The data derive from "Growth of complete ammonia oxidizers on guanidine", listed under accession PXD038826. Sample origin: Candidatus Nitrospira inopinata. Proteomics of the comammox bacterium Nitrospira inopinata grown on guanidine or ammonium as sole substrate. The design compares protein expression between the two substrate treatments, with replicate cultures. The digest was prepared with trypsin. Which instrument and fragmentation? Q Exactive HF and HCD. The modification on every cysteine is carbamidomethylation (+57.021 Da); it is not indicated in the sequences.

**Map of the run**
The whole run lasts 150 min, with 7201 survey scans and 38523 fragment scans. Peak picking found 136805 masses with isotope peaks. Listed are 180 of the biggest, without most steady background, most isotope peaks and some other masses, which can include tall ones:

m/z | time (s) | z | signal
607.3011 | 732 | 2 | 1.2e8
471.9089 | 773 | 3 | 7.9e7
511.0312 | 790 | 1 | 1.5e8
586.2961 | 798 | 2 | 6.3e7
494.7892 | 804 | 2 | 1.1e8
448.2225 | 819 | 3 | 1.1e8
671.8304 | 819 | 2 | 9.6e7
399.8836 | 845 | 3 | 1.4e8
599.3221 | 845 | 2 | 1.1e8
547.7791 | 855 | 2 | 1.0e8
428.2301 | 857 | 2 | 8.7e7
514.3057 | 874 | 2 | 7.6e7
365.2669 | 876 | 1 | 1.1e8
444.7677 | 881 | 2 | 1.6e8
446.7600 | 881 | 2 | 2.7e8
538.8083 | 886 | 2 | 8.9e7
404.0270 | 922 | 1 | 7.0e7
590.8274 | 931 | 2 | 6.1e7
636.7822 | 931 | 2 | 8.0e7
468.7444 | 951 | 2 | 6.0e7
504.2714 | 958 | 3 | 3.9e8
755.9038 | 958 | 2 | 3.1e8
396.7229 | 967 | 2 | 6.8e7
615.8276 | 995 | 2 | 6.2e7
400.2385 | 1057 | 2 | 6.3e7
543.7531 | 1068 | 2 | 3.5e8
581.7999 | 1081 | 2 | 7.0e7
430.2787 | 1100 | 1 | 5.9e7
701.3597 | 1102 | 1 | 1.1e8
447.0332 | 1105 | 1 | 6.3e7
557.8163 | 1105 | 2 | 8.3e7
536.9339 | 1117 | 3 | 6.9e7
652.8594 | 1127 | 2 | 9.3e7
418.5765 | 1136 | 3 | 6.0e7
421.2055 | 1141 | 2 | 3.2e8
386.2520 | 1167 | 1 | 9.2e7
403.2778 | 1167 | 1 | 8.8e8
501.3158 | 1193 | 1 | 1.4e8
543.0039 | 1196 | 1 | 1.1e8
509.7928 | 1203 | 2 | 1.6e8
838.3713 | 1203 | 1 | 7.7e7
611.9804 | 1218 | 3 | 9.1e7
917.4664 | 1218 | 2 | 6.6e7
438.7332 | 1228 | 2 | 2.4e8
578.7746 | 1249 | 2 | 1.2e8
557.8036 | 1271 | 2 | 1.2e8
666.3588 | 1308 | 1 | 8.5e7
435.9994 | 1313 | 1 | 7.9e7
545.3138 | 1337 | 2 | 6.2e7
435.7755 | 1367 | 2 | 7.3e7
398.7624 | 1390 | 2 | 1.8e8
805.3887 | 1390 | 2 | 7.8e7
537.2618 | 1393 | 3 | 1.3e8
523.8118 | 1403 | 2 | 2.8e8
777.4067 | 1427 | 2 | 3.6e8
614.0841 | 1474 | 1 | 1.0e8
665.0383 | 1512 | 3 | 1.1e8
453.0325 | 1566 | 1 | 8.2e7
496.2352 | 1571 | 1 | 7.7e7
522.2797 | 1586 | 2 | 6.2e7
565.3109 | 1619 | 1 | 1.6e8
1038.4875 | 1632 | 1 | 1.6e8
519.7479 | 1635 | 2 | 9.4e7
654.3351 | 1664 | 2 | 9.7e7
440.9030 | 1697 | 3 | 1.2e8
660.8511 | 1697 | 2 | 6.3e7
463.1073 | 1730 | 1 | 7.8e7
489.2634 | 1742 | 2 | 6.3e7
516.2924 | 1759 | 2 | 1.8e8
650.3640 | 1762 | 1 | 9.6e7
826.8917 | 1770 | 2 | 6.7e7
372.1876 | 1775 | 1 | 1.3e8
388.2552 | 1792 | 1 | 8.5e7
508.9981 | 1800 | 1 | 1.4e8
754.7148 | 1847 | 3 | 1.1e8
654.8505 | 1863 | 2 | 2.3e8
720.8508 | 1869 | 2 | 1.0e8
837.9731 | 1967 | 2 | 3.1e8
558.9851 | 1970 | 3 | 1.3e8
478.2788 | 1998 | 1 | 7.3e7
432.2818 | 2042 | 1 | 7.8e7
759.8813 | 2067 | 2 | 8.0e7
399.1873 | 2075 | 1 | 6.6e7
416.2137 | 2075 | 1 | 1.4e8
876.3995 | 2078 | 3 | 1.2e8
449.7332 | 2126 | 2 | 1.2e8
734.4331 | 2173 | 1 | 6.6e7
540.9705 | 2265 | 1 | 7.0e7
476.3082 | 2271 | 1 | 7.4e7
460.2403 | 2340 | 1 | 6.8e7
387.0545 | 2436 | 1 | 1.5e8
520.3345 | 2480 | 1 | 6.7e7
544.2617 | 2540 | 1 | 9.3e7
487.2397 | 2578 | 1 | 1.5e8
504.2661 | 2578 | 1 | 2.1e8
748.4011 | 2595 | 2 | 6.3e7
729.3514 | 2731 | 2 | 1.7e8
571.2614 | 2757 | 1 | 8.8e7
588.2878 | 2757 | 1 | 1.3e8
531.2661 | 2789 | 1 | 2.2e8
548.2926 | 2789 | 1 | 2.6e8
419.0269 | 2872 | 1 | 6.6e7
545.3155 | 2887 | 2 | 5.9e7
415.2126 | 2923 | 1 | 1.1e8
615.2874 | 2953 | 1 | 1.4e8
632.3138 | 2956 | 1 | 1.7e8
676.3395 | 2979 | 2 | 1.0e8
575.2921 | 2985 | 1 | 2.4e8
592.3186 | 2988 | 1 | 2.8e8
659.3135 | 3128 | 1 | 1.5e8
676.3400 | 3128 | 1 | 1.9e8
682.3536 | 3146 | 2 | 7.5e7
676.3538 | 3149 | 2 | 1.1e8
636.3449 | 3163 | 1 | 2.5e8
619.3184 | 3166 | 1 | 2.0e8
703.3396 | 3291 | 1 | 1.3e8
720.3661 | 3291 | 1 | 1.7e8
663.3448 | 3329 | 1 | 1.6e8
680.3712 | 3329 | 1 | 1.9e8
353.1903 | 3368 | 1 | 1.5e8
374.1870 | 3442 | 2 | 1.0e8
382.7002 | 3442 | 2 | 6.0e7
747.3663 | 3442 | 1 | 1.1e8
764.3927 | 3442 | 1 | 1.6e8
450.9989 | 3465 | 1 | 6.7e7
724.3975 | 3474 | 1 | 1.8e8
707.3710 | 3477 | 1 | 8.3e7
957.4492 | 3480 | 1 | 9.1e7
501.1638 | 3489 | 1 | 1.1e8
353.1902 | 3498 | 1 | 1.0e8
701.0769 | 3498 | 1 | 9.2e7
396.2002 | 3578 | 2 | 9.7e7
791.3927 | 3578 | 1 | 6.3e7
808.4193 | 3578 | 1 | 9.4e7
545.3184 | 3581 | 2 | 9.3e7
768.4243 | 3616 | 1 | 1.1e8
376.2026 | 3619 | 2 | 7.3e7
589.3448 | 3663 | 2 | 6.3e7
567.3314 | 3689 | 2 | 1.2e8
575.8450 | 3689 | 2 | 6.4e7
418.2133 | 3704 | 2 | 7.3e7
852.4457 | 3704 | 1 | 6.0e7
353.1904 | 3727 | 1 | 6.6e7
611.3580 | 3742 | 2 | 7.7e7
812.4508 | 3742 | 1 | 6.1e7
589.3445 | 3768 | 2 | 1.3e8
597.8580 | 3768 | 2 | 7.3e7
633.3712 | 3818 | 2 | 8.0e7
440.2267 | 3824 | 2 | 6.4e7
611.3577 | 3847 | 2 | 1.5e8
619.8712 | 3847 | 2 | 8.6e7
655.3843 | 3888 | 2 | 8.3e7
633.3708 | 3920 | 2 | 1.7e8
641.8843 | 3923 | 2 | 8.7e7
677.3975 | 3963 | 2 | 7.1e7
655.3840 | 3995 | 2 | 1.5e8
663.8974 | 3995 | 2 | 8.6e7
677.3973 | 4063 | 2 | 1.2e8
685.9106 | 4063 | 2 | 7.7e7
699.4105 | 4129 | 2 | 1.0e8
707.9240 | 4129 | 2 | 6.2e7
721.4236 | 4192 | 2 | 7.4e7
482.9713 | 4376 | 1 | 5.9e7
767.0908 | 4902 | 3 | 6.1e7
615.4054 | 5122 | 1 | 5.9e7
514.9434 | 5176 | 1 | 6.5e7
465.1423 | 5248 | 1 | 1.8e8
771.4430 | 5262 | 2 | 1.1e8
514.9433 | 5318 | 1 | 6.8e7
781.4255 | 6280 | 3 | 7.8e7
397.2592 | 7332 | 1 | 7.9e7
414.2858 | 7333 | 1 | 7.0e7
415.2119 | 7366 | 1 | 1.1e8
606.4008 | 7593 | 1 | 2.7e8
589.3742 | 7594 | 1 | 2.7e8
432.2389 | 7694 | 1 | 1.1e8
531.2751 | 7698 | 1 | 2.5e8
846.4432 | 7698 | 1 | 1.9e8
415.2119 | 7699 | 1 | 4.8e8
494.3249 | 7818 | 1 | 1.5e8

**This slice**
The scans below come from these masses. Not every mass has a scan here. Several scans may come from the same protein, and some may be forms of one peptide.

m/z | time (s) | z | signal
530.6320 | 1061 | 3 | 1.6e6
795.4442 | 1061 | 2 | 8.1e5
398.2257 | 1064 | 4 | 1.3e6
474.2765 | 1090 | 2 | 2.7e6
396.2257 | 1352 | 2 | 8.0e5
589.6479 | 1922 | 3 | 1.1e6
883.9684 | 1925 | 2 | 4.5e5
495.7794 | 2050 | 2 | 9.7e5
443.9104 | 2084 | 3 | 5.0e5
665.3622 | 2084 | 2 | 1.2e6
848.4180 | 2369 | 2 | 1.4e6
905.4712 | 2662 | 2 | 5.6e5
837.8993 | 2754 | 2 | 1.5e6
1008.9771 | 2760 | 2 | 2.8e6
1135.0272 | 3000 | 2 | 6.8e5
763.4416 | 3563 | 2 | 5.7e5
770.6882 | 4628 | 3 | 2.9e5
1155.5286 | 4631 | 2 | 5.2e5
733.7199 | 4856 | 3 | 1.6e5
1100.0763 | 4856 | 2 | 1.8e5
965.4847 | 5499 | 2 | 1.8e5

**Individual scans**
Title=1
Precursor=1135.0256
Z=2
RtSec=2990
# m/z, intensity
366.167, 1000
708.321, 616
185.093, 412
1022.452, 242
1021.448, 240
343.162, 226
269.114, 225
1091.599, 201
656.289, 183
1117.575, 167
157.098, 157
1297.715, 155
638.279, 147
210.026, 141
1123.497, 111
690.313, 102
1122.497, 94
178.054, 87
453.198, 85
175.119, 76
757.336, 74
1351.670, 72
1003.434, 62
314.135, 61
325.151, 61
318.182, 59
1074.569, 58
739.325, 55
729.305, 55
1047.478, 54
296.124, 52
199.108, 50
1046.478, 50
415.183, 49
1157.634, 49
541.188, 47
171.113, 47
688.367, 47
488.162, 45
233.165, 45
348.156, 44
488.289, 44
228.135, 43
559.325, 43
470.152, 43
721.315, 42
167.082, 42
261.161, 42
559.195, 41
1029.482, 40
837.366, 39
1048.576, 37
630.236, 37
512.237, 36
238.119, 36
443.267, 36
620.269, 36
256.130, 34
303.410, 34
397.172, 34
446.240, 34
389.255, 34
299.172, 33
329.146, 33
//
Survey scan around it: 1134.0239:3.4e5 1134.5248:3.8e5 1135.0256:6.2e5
Candidate: FIGVAAEGDDAVTPSEPTGSPSY picked at isotope +2 (99%)
Protein: Uncharacterized protein (NITINOP_1089, A0A0S4KRW8, Candidatus Nitrospira)
Peak assignments:
269.114  y2
366.167  y3
453.198  y4
708.321  y7
837.366  y8
1021.448  y10
1122.497  y11
261.161  b2
318.182  b3
488.289  b5
559.325  b6
688.367  b7
1046.478  b11
348.156  y3-H2O
690.313  y7-H2O
1003.434  y10-H2O
233.165  a2
157.098  GV internal
167.082  PS-H2O internal
171.113  IG internal
185.093  PS internal
199.108  TP internal
228.135  GVA internal
238.119  PTG-H2O internal
256.130  PTG internal
296.124  PSE-H2O internal
299.172  GVAA internal
314.135  PSE internal
329.146  AAEG internal
343.162  PTGS internal
415.183  TPSE internal
512.237  PSEPT internal
1022.452  y10 M+1
1047.478  b11 M+1
1123.497  y11 M+1

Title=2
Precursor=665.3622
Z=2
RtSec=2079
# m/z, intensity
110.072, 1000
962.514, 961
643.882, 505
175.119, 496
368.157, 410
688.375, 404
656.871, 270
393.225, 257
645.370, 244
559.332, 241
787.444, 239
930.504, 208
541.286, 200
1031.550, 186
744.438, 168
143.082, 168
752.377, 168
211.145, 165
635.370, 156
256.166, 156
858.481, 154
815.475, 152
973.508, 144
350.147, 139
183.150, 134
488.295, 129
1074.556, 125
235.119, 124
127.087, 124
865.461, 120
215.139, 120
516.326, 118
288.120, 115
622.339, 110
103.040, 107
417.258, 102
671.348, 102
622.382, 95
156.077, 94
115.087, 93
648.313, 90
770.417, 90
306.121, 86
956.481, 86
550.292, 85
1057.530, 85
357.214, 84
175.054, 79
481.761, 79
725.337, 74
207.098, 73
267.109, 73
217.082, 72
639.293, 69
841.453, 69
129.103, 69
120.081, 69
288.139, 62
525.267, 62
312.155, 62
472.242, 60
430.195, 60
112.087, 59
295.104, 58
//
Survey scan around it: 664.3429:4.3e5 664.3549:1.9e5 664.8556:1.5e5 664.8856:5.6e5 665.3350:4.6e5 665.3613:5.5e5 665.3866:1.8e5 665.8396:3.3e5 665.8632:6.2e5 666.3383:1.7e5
Candidate: AALTDAVEAAAK(carb)R (90%)
Protein: Pyrroline-5-carboxylate reductase (proC, A0A0S4KNC4, Candidatus Nitrospira)
Peak assignments:
175.119  y1
417.258  y3
488.295  y4
559.332  y5
688.375  y6
787.444  y7
858.481  y8
973.508  y9
1074.556  y10
143.082  b2
256.166  b3
357.214  b4
472.242  b5
671.348  y6-NH3
770.417  y7-NH3
841.453  y8-NH3
956.481  y9-NH3
1057.530  y10-NH3
525.267  b6-H2O
115.087  a2
288.120  TDA internal
112.087  immonium R-NH3

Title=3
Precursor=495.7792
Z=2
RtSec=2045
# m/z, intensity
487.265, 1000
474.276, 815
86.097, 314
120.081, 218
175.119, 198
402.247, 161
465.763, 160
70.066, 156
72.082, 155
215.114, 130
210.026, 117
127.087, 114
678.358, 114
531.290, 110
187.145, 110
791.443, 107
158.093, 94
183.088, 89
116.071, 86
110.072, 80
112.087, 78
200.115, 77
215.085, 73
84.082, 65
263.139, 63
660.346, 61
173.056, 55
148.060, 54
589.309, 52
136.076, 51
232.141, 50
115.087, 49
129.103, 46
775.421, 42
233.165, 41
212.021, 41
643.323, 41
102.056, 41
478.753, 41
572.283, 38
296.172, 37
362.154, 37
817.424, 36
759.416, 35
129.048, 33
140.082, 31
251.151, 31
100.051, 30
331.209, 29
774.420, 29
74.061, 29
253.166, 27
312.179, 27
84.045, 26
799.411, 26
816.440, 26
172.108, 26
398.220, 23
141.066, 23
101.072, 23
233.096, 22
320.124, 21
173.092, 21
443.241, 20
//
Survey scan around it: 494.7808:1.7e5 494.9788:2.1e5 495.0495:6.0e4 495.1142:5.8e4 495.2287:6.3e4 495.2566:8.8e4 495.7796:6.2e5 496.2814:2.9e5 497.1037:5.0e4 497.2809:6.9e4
Candidate: (carb)-RLFEAVGR (90%)
Protein: Pyrroline-5-carboxylate reductase (proC, A0A0S4KNC4, Candidatus Nitrospira)
Peak assignments:
175.119  y1
232.141  y2
331.209  y3
402.247  y4
531.290  y5
678.358  y6
791.443  y7
200.115  b1
589.309  b4
660.346  b5
759.416  b6
816.440  b7
158.093  y1-NH3
215.114  y2-NH3
774.420  y7-NH3
296.172  b2-NH3
443.241  b3-NH3
572.283  b4-NH3
643.323  b5-NH3
799.411  b7-NH3
487.265  precursor-NH3++
72.082  immonium V
84.045  immonium E-H2O
86.097  immonium L/I
102.056  immonium E
112.087  immonium R-NH3
120.081  immonium F

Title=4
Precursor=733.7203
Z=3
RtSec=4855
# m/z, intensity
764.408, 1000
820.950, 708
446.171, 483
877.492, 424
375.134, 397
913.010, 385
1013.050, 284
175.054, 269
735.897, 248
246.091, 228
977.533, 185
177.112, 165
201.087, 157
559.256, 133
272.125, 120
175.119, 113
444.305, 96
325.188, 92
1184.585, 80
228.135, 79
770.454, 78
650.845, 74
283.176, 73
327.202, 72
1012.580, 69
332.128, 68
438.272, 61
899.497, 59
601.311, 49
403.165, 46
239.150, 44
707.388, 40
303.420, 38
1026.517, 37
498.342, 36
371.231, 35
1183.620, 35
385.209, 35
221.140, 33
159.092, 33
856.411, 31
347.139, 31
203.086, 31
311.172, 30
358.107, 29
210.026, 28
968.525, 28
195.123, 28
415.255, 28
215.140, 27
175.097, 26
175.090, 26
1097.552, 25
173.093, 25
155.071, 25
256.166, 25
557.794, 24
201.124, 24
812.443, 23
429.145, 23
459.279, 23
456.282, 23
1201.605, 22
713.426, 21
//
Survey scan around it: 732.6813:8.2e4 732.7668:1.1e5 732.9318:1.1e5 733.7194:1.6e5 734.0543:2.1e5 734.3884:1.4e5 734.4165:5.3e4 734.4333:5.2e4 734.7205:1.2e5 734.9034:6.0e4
Candidate: (carb)-MAEALIGGLVSAGLCGPDRIR (90%)
Protein: Pyrroline-5-carboxylate reductase (proC, A0A0S4KNC4, Candidatus Nitrospira)
Peak assignments:
175.119  y1
444.305  y3
557.794  y10++
1201.605  y11
601.311  y11++
650.845  y12++
707.388  y13++
735.897  y14++
764.408  y15++
820.950  y16++
877.492  y17++
913.010  y18++
977.533  y19++
1013.050  y20++
175.054  b1
246.091  b2
375.134  b3
446.171  b4
559.256  b5
856.411  y7-NH3
1026.517  y9-NH3
1097.552  y10-NH3
1184.585  y11-NH3
812.443  y16-NH3++
347.139  a3
173.093  AE-CO internal
201.087  AE internal
228.135  IGG internal
272.125  AEA internal
327.202  GGLV internal
371.231  LVSA internal
385.209  AEAL internal

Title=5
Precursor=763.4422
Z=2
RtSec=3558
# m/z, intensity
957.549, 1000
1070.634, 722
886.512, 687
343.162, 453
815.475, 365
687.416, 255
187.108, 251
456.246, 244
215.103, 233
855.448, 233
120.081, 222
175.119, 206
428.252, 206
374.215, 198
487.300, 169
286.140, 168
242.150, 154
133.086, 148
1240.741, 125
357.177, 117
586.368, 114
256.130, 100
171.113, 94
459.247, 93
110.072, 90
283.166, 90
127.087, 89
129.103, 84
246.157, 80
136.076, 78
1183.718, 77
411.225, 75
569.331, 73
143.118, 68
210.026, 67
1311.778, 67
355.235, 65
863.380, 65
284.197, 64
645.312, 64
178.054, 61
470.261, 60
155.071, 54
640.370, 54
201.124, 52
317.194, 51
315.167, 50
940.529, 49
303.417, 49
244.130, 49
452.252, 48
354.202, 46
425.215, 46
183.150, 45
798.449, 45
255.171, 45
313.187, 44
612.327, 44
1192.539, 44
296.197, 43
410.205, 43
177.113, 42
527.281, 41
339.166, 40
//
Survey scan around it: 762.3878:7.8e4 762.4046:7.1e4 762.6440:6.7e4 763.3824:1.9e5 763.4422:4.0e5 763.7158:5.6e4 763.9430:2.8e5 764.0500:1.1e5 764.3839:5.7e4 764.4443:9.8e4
Candidate: DVAGLLAAQTVLGAAR (99%)
Protein: Pyrroline-5-carboxylate reductase (proC, A0A0S4KNC4, Candidatus Nitrospira)
Peak assignments:
175.119  y1
246.157  y2
317.194  y3
374.215  y4
487.300  y5
586.368  y6
687.416  y7
815.475  y8
886.512  y9
957.549  y10
1070.634  y11
1183.718  y12
1240.741  y13
1311.778  y14
215.103  b2
286.140  b3
343.162  b4
456.246  b5
569.331  b6
640.370  b7
798.449  y8-NH3
940.529  y10-NH3
187.108  a2
315.167  a4
428.252  a5
143.118  VA-CO internal
171.113  VA internal
201.124  TV internal
242.150  AGL internal
284.197  GLL internal
313.187  LGAA internal
355.235  AGLL internal
Further peaks fit a co-eluting peptide: TPYDTGLDLTDLQPIADHFR (3+, m/z 763.38): y3 459.247, y5 645.312, y7 855.448, b8 863.380, b11 1192.539

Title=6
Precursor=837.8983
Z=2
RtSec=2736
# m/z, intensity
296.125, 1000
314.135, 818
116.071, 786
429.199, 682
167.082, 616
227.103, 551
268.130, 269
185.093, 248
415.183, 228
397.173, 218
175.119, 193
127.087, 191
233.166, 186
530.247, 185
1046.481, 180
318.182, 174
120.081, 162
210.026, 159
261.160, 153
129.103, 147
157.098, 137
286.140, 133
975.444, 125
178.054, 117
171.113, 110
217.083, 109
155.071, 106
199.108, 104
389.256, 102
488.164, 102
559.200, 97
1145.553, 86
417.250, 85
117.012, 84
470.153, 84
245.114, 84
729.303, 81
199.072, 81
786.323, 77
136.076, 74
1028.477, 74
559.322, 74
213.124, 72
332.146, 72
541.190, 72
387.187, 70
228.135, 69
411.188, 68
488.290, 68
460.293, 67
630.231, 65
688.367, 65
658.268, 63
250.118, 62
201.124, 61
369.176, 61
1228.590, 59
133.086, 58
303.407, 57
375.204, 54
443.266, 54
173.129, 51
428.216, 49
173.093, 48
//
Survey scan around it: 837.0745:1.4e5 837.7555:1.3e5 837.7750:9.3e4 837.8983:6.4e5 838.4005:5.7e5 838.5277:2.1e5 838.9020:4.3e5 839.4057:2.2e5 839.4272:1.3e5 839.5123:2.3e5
Candidate: FIGVAAEGDDAVTPSEP (99%)
Protein: Uncharacterized protein (NITINOP_1089, A0A0S4KRW8, Candidatus Nitrospira)
Peak assignments:
116.071  y1
245.114  y2
332.146  y3
429.199  y4
530.247  y5
261.160  b2
318.182  b3
417.250  b4
488.290  b5
559.322  b6
688.367  b7
975.444  b10
1046.481  b11
1145.553  b12
227.103  y2-H2O
314.135  y3-H2O
411.188  y4-H2O
1028.477  b11-H2O
1228.590  b13-H2O
233.166  a2
389.256  a4
460.293  a5
129.103  GV-CO internal
157.098  GV internal
167.082  PS-H2O internal
171.113  IG internal
173.129  VT-CO internal
185.093  PS internal
199.072  SE-H2O internal
199.108  TP internal
201.124  VT internal
217.083  SE internal
228.135  GVA internal
286.140  DAV internal
387.187  DAVT internal
415.183  TPSE internal
120.081  immonium F

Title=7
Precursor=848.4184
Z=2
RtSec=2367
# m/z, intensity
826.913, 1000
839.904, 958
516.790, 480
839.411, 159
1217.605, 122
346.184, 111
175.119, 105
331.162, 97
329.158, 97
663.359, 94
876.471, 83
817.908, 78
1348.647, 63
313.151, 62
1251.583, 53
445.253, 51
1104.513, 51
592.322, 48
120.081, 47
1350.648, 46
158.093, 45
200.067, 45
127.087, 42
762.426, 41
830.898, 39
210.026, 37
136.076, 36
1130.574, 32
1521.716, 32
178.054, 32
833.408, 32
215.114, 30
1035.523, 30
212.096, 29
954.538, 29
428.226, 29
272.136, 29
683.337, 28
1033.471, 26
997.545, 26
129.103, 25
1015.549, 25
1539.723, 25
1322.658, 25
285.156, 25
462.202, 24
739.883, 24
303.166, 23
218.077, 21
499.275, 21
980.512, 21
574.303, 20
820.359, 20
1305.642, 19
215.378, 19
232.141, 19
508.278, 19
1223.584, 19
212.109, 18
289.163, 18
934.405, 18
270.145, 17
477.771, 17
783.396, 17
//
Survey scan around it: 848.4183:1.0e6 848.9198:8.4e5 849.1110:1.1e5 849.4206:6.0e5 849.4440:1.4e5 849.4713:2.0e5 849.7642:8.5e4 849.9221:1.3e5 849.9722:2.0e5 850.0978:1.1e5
Candidate: (carb)-SSLMSDRNVAFVGGGR (90%)
Protein: Pyrroline-5-carboxylate reductase (proC, A0A0S4KNC4, Candidatus Nitrospira)
Peak assignments:
175.119  y1
232.141  y2
289.163  y3
346.184  y4
445.253  y5
592.322  y6
663.359  y7
762.426  y8
876.471  y9
516.790  y10++
574.303  y11++
683.337  y13++
739.883  y14++
783.396  y15++
218.077  b2
331.162  b3
462.202  b4
820.359  b7
934.405  b8
1033.471  b9
1104.513  b10
1251.583  b11
1350.648  b12
1521.716  b15
158.093  y1-NH3
215.114  y2-NH3
272.136  y3-NH3
329.158  y4-NH3
428.226  y5-NH3
1015.549  y10-NH3
508.278  y10-NH3++
1130.574  y11-NH3
1217.605  y12-NH3
1348.647  y13-NH3
200.067  b2-H2O
313.151  b3-H2O
303.166  a3
1223.584  a11
1322.658  a12
839.411  precursor-H2O++
839.904  precursor-NH3++
285.156  NVA internal
120.081  immonium F

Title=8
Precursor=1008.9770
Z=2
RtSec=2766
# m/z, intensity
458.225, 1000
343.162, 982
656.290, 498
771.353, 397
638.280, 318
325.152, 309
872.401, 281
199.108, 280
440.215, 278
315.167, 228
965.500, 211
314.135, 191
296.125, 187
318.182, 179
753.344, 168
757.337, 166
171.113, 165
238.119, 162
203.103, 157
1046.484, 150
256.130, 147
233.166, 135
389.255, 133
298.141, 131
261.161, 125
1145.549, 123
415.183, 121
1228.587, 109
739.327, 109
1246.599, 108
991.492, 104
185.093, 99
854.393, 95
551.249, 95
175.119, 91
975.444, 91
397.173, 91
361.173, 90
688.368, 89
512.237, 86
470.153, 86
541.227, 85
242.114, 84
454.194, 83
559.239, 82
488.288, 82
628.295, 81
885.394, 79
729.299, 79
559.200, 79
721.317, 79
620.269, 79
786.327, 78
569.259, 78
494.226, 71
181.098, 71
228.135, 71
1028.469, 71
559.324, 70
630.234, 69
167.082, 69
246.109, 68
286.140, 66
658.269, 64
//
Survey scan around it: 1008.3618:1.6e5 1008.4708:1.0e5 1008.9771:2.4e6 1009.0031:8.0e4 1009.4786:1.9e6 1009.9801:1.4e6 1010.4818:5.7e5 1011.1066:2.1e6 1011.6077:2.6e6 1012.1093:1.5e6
Compared with scan 6, the neutral mass is about 342.16 Da heavier. Recurring here: scan 6's b2, b3, b5, b6, b7, b10, b11 and b12. Moved by the same mass: that scan's y1 to 458.225 (y5 here), y4 to 771.353 (y8 here), y5 to 872.401 (y9 here).
Candidate: FIGVAAEGDDAVTPSEPTGSP (99%)
Protein: Uncharacterized protein (NITINOP_1089, A0A0S4KRW8, Candidatus Nitrospira)
Peak assignments:
203.103  y2
361.173  y4
458.225  y5
771.353  y8
872.401  y9
261.161  b2
318.182  b3
488.288  b5
559.324  b6
688.368  b7
975.444  b10
1046.484  b11
1145.549  b12
1246.599  b13
185.093  y2-H2O
242.114  y3-H2O
343.162  y4-H2O
440.215  y5-H2O
569.259  y6-H2O
656.290  y7-H2O
753.344  y8-H2O
854.393  y9-H2O
1028.469  b11-H2O
1228.587  b13-H2O
233.166  a2
171.113  IG internal
181.098  TP-H2O internal
199.108  TP internal
228.135  GVA internal
238.119  PTG-H2O internal
246.109  TGS internal
256.130  PTG internal
286.140  DAV internal
296.125  PSE-H2O internal
314.135  PSE internal
415.183  TPSE internal
512.237  PSEPT internal

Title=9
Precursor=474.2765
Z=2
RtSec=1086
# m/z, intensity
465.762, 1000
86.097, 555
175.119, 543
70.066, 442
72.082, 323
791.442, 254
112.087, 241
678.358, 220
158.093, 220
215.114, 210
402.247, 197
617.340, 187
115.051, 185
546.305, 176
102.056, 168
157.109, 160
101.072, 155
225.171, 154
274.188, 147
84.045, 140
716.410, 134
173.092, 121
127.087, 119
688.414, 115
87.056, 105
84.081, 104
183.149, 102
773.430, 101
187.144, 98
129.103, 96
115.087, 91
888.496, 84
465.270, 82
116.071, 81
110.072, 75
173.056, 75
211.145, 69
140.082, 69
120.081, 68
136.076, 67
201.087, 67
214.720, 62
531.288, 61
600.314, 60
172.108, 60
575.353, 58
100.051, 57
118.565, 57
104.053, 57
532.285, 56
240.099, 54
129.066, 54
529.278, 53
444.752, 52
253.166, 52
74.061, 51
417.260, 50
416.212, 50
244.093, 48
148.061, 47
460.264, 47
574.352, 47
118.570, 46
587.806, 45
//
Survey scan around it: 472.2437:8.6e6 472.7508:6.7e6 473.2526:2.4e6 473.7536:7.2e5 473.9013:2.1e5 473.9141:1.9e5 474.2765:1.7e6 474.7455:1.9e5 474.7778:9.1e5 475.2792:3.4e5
Relative to scan 3, this peptide measures about 43.01 Da lighter. Recurring here: scan 3's y1, y4, y5, y6 and y7. Shifted by that mass: scan 3's b4 to 546.305, b5 to 617.340, b6 to 716.410, b7 to 773.430.
Candidate: RLFEAVGR (99%)
Protein: Pyrroline-5-carboxylate reductase (proC, A0A0S4KNC4, Candidatus Nitrospira)
Peak assignments:
175.119  y1
402.247  y4
531.288  y5
678.358  y6
791.442  y7
417.260  b3
546.305  b4
617.340  b5
716.410  b6
773.430  b7
157.109  y1-H2O
158.093  y1-NH3
215.114  y2-NH3
253.166  b2-NH3
529.278  b4-NH3
600.314  b5-NH3
688.414  a6
465.270  precursor-H2O++
465.762  precursor-NH3++
173.092  EA-CO internal
201.087  EA internal
72.082  immonium V
84.045  immonium E-H2O
86.097  immonium L/I
102.056  immonium E
112.087  immonium R-NH3
120.081  immonium F

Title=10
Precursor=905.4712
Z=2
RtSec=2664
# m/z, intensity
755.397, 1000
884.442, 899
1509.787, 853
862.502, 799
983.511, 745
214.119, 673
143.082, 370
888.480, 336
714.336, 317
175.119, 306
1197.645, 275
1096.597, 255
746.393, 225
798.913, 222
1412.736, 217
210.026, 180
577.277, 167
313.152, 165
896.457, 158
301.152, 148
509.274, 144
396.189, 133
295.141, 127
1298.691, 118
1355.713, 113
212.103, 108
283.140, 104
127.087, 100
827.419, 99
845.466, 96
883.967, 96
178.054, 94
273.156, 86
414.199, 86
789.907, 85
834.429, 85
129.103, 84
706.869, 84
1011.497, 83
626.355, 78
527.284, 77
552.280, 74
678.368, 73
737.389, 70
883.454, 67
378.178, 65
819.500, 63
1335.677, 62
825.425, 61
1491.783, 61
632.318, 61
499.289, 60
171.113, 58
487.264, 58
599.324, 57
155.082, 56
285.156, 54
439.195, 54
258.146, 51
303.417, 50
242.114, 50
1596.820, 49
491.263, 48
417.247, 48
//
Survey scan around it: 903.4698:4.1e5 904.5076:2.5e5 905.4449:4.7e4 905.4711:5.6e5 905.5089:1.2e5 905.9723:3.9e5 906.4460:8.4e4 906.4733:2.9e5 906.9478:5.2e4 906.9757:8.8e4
Candidate: (carb)-VASPGGTTIVGLHCLER (90%)
Protein: Pyrroline-5-carboxylate reductase (proC, A0A0S4KNC4, Candidatus Nitrospira)
Peak assignments:
175.119  y1
417.247  y3
577.277  y4
884.442  y7
1197.645  y10
599.324  y10++
1298.691  y11
1355.713  y12
1412.736  y13
706.869  y13++
1509.787  y14
755.397  y14++
1596.820  y15
798.913  y15++
834.429  y16++
143.082  b1
214.119  b2
301.152  b3
714.336  b8
827.419  b9
983.511  b11
1096.597  b12
1491.783  y14-H2O
746.393  y14-H2O++
789.907  y15-H2O++
825.425  y16-H2O++
283.140  b3-H2O
273.156  a3
896.457  precursor-H2O++
127.087  PG-CO internal
155.082  PG internal
171.113  GL internal
212.103  PGG internal
242.114  SPG internal
313.152  ASPG internal
414.199  PGGTT internal
527.284  PGGTTI internal

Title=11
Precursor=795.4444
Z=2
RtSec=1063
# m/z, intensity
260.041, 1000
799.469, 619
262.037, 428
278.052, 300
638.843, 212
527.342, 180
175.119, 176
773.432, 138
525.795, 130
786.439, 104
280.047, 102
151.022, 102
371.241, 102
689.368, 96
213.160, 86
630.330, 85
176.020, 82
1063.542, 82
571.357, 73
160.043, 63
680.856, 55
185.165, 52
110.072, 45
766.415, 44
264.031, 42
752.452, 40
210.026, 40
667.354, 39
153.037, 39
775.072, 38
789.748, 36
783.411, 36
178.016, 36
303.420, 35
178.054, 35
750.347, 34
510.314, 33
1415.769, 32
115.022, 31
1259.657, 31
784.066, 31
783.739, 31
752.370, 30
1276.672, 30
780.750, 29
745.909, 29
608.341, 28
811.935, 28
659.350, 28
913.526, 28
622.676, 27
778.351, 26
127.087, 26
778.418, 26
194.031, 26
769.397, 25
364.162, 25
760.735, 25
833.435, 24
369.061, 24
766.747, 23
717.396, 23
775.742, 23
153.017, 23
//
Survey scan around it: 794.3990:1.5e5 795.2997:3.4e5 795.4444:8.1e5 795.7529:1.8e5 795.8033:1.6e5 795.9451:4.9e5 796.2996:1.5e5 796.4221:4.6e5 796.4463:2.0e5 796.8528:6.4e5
Candidate: VITPEHLTGDRPVR (99%)
Protein: Uncharacterized protein (NITINOP_1089, A0A0S4KRW8, Candidatus Nitrospira)
Peak assignments:
175.119  y1
371.241  y3
527.342  y4
913.526  y8
525.795  y9++
1276.672  y11
638.843  y11++
689.368  y12++
745.909  y13++
213.160  b2
1063.542  b10
1415.769  b13
510.314  y4-NH3
783.411  y7-NH3
1259.657  y11-NH3
630.330  y11-NH3++
680.856  y12-NH3++
659.350  b6-H2O
185.165  a2
786.439  precursor-H2O++
364.162  PEH internal
110.072  immonium H

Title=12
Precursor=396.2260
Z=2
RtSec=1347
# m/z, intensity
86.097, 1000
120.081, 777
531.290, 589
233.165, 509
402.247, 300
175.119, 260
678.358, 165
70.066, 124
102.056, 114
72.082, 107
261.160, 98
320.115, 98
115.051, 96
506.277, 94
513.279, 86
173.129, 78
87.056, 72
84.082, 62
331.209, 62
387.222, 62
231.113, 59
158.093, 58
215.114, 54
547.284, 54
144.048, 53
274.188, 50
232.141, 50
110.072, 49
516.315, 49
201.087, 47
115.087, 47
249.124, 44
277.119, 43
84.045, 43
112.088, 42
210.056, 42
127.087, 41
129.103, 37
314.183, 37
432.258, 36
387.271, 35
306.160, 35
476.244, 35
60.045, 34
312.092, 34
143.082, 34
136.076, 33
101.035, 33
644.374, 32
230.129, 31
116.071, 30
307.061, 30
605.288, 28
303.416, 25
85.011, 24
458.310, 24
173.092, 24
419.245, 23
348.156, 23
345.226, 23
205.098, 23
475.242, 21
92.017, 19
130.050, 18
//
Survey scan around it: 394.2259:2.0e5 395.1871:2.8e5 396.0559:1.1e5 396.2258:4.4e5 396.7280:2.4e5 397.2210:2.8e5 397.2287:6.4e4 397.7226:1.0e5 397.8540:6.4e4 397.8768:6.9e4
Compared with scan 9, the neutral mass is about 156.10 Da lighter. The peaks in common include that scan's y1, y4, y5 and y6. Moved by the same mass: that scan's b3 to 261.160 (b2 here).
Candidate: LFEAVGR (98%)
Protein: Pyrroline-5-carboxylate reductase (proC, A0A0S4KNC4, Candidatus Nitrospira)
Peak assignments:
175.119  y1
232.141  y2
331.209  y3
402.247  y4
531.290  y5
678.358  y6
261.160  b2
158.093  y1-NH3
215.114  y2-NH3
314.183  y3-NH3
513.279  y5-H2O
233.165  a2
387.222  precursor-H2O++
173.092  EA-CO internal
201.087  EA internal
249.124  FE-CO internal
277.119  FE internal
348.156  FEA internal
72.082  immonium V
84.045  immonium E-H2O
86.097  immonium L/I
102.056  immonium E
112.088  immonium R-NH3
120.081  immonium F

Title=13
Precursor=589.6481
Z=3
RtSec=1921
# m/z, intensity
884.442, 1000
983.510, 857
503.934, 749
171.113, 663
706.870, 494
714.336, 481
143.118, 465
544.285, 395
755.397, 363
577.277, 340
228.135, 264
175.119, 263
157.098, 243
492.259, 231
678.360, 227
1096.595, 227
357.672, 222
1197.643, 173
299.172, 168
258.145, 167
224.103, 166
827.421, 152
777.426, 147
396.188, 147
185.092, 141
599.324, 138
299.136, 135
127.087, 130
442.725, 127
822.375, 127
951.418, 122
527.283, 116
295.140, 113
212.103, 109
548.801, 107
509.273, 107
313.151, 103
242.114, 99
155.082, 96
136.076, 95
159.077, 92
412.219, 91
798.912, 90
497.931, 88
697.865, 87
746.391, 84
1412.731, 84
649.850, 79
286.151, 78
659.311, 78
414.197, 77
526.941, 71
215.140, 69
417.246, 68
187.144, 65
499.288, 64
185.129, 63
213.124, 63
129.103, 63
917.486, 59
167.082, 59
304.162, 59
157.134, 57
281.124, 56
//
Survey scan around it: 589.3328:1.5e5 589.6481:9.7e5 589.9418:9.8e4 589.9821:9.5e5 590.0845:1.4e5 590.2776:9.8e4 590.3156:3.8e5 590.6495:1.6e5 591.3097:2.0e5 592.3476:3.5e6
Relative to scan 10, this peptide measures about 43.01 Da lighter. The peaks in common include scan 10's y4, y7, y10, y10++, y13, y13++, y14++ and y15++. Shifted by that mass: scan 10's b2 to 171.113, b3 to 258.145.
Candidate: VASPGGTTIVGLHCLER (99%)
Protein: Pyrroline-5-carboxylate reductase (proC, A0A0S4KNC4, Candidatus Nitrospira)
Peak assignments:
175.119  y1
304.162  y2
417.246  y3
577.277  y4
714.336  y5
357.672  y5++
827.421  y6
884.442  y7
442.725  y7++
983.510  y8
492.259  y8++
1096.595  y9
548.801  y9++
1197.643  y10
599.324  y10++
649.850  y11++
678.360  y12++
1412.731  y13
706.870  y13++
755.397  y14++
503.934  y14+++
798.912  y15++
171.113  b2
258.145  b3
412.219  b5
286.151  y2-H2O
697.865  y13-H2O++
746.391  y14-H2O++
143.118  a2
127.087  PG-CO internal
129.103  VG-CO internal
155.082  PG internal
157.098  VG internal
159.077  AS internal
167.082  SP-H2O internal
185.092  SP internal
187.144  TI-CO internal
212.103  PGG internal
215.140  TI internal
224.103  SPG-H2O internal
242.114  SPG internal
299.136  SPGG internal
313.151  ASPG internal
414.197  PGGTT internal
527.283  PGGTTI internal

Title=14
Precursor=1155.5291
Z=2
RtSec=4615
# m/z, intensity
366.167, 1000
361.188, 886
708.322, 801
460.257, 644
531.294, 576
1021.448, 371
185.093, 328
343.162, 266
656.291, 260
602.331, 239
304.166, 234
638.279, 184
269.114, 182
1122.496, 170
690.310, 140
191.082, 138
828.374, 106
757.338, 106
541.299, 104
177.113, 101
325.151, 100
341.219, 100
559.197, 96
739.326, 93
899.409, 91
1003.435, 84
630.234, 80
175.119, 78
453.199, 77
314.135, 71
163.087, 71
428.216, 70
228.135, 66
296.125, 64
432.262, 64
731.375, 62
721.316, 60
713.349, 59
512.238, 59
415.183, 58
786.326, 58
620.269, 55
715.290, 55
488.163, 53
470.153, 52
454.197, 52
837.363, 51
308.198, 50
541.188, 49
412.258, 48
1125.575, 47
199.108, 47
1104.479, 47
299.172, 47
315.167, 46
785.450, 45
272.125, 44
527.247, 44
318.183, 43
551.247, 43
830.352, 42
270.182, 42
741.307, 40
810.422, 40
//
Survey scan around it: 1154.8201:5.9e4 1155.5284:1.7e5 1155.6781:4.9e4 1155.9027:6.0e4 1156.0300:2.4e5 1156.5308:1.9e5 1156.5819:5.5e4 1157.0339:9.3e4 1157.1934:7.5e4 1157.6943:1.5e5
Candidate: (carb)-FIGVAAEGDDAVTPSEPTGSPSY (90%)
Protein: Uncharacterized protein (NITINOP_1089, A0A0S4KRW8, Candidatus Nitrospira)
Peak assignments:
269.114  y2
366.167  y3
453.199  y4
708.322  y7
837.363  y8
1021.448  y10
1122.496  y11
191.082  b1
304.166  b2
361.188  b3
460.257  b4
531.294  b5
602.331  b6
731.375  b7
690.310  y7-H2O
1003.435  y10-H2O
1104.479  y11-H2O
163.087  a1
432.262  a4
185.093  PS internal
199.108  TP internal
228.135  GVA internal
270.182  IGV internal
272.125  AAE internal
296.125  PSE-H2O internal
299.172  GVAA internal
314.135  PSE internal
341.219  IGVA internal
343.162  PTGS internal
415.183  TPSE internal
512.238  PSEPT internal
527.247  PTGSPS internal

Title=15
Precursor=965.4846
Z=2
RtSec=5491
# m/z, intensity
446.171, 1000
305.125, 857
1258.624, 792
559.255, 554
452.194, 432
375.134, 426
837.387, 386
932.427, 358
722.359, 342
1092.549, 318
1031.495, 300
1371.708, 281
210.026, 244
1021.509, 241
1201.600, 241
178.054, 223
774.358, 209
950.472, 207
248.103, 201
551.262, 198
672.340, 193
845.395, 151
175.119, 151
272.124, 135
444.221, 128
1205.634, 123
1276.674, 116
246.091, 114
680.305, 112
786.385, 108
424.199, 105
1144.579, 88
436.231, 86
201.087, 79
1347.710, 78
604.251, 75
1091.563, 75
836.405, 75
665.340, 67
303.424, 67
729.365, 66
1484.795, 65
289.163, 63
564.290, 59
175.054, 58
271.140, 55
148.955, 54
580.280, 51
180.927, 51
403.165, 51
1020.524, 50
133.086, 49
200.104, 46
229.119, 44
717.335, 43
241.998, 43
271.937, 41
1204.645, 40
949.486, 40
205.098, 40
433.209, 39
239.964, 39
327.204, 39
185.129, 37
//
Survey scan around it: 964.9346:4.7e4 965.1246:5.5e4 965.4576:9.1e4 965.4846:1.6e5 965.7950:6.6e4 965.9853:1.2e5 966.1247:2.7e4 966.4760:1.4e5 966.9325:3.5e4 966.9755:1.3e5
Relative to scan 4, this peptide measures about 269.18 Da lighter. Recurring here: that scan's b1, b2, b3, b4, b5 and y1. Shifted by that mass: that scan's y11 to 932.427 (y9 here).
Candidate: (carb)-MAEALIGGLVSAGLCGPDR (90%)
Protein: Pyrroline-5-carboxylate reductase (proC, A0A0S4KNC4, Candidatus Nitrospira)
Peak assignments:
175.119  y1
444.221  y4
604.251  y5
717.335  y6
774.358  y7
845.395  y8
932.427  y9
1031.495  y10
1144.579  y11
1201.600  y12
1258.624  y13
1371.708  y14
1484.795  y15
175.054  b1
246.091  b2
375.134  b3
446.171  b4
559.255  b5
672.340  b6
729.365  b7
786.385  b8
185.129  AL internal
201.087  AE internal
272.124  AEA internal
327.204  GGLV internal

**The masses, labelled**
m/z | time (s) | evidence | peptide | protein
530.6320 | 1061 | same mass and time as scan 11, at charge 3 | VITPEHLTGDRPVR | Uncharacterized protein (A0A0S4KRW8)
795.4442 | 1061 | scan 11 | VITPEHLTGDRPVR | Uncharacterized protein (A0A0S4KRW8)
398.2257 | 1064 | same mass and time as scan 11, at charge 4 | VITPEHLTGDRPVR | Uncharacterized protein (A0A0S4KRW8)
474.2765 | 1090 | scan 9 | RLFEAVGR | proC
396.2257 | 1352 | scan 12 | LFEAVGR | proC
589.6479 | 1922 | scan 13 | VASPGGTTIVGLHCLER | proC
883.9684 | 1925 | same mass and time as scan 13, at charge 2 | VASPGGTTIVGLHCLER | proC
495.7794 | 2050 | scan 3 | (carb)-RLFEAVGR | proC
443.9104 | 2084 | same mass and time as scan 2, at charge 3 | AALTDAVEAAAK(carb)R | proC
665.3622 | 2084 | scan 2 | AALTDAVEAAAK(carb)R | proC
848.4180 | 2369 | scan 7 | (carb)-SSLMSDRNVAFVGGGR | proC
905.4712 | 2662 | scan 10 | (carb)-VASPGGTTIVGLHCLER | proC
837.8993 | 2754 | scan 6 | FIGVAAEGDDAVTPSEP | Uncharacterized protein (A0A0S4KRW8)
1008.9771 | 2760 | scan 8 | FIGVAAEGDDAVTPSEPTGSP | Uncharacterized protein (A0A0S4KRW8)
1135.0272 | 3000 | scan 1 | FIGVAAEGDDAVTPSEPTGSPSY picked at isotope +2 | Uncharacterized protein (A0A0S4KRW8)
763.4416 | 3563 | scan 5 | DVAGLLAAQTVLGAAR | proC
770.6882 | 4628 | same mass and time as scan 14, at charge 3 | (carb)-FIGVAAEGDDAVTPSEPTGSPSY | Uncharacterized protein (A0A0S4KRW8)
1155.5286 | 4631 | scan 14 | (carb)-FIGVAAEGDDAVTPSEPTGSPSY | Uncharacterized protein (A0A0S4KRW8)
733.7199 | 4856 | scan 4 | (carb)-MAEALIGGLVSAGLCGPDRIR | proC
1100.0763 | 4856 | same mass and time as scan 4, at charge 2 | (carb)-MAEALIGGLVSAGLCGPDRIR | proC
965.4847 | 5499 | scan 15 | (carb)-MAEALIGGLVSAGLCGPDR | proC

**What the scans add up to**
- Scans 1, 6, 8, 11 and 14: 4 peptides of Uncharacterized protein (NITINOP_1089, A0A0S4KRW8, Candidatus Nitrospira). These scans cover residues 94-130 of its 130 residues.
- Scans 2, 3, 4, 5, 7, 9, 10, 12, 13 and 15: 8 peptides of Pyrroline-5-carboxylate reductase (proC, A0A0S4KNC4, Candidatus Nitrospira). These scans cover residues 2-38, 153-160, 202-217, 233-249 and 254-266 of its 272 residues.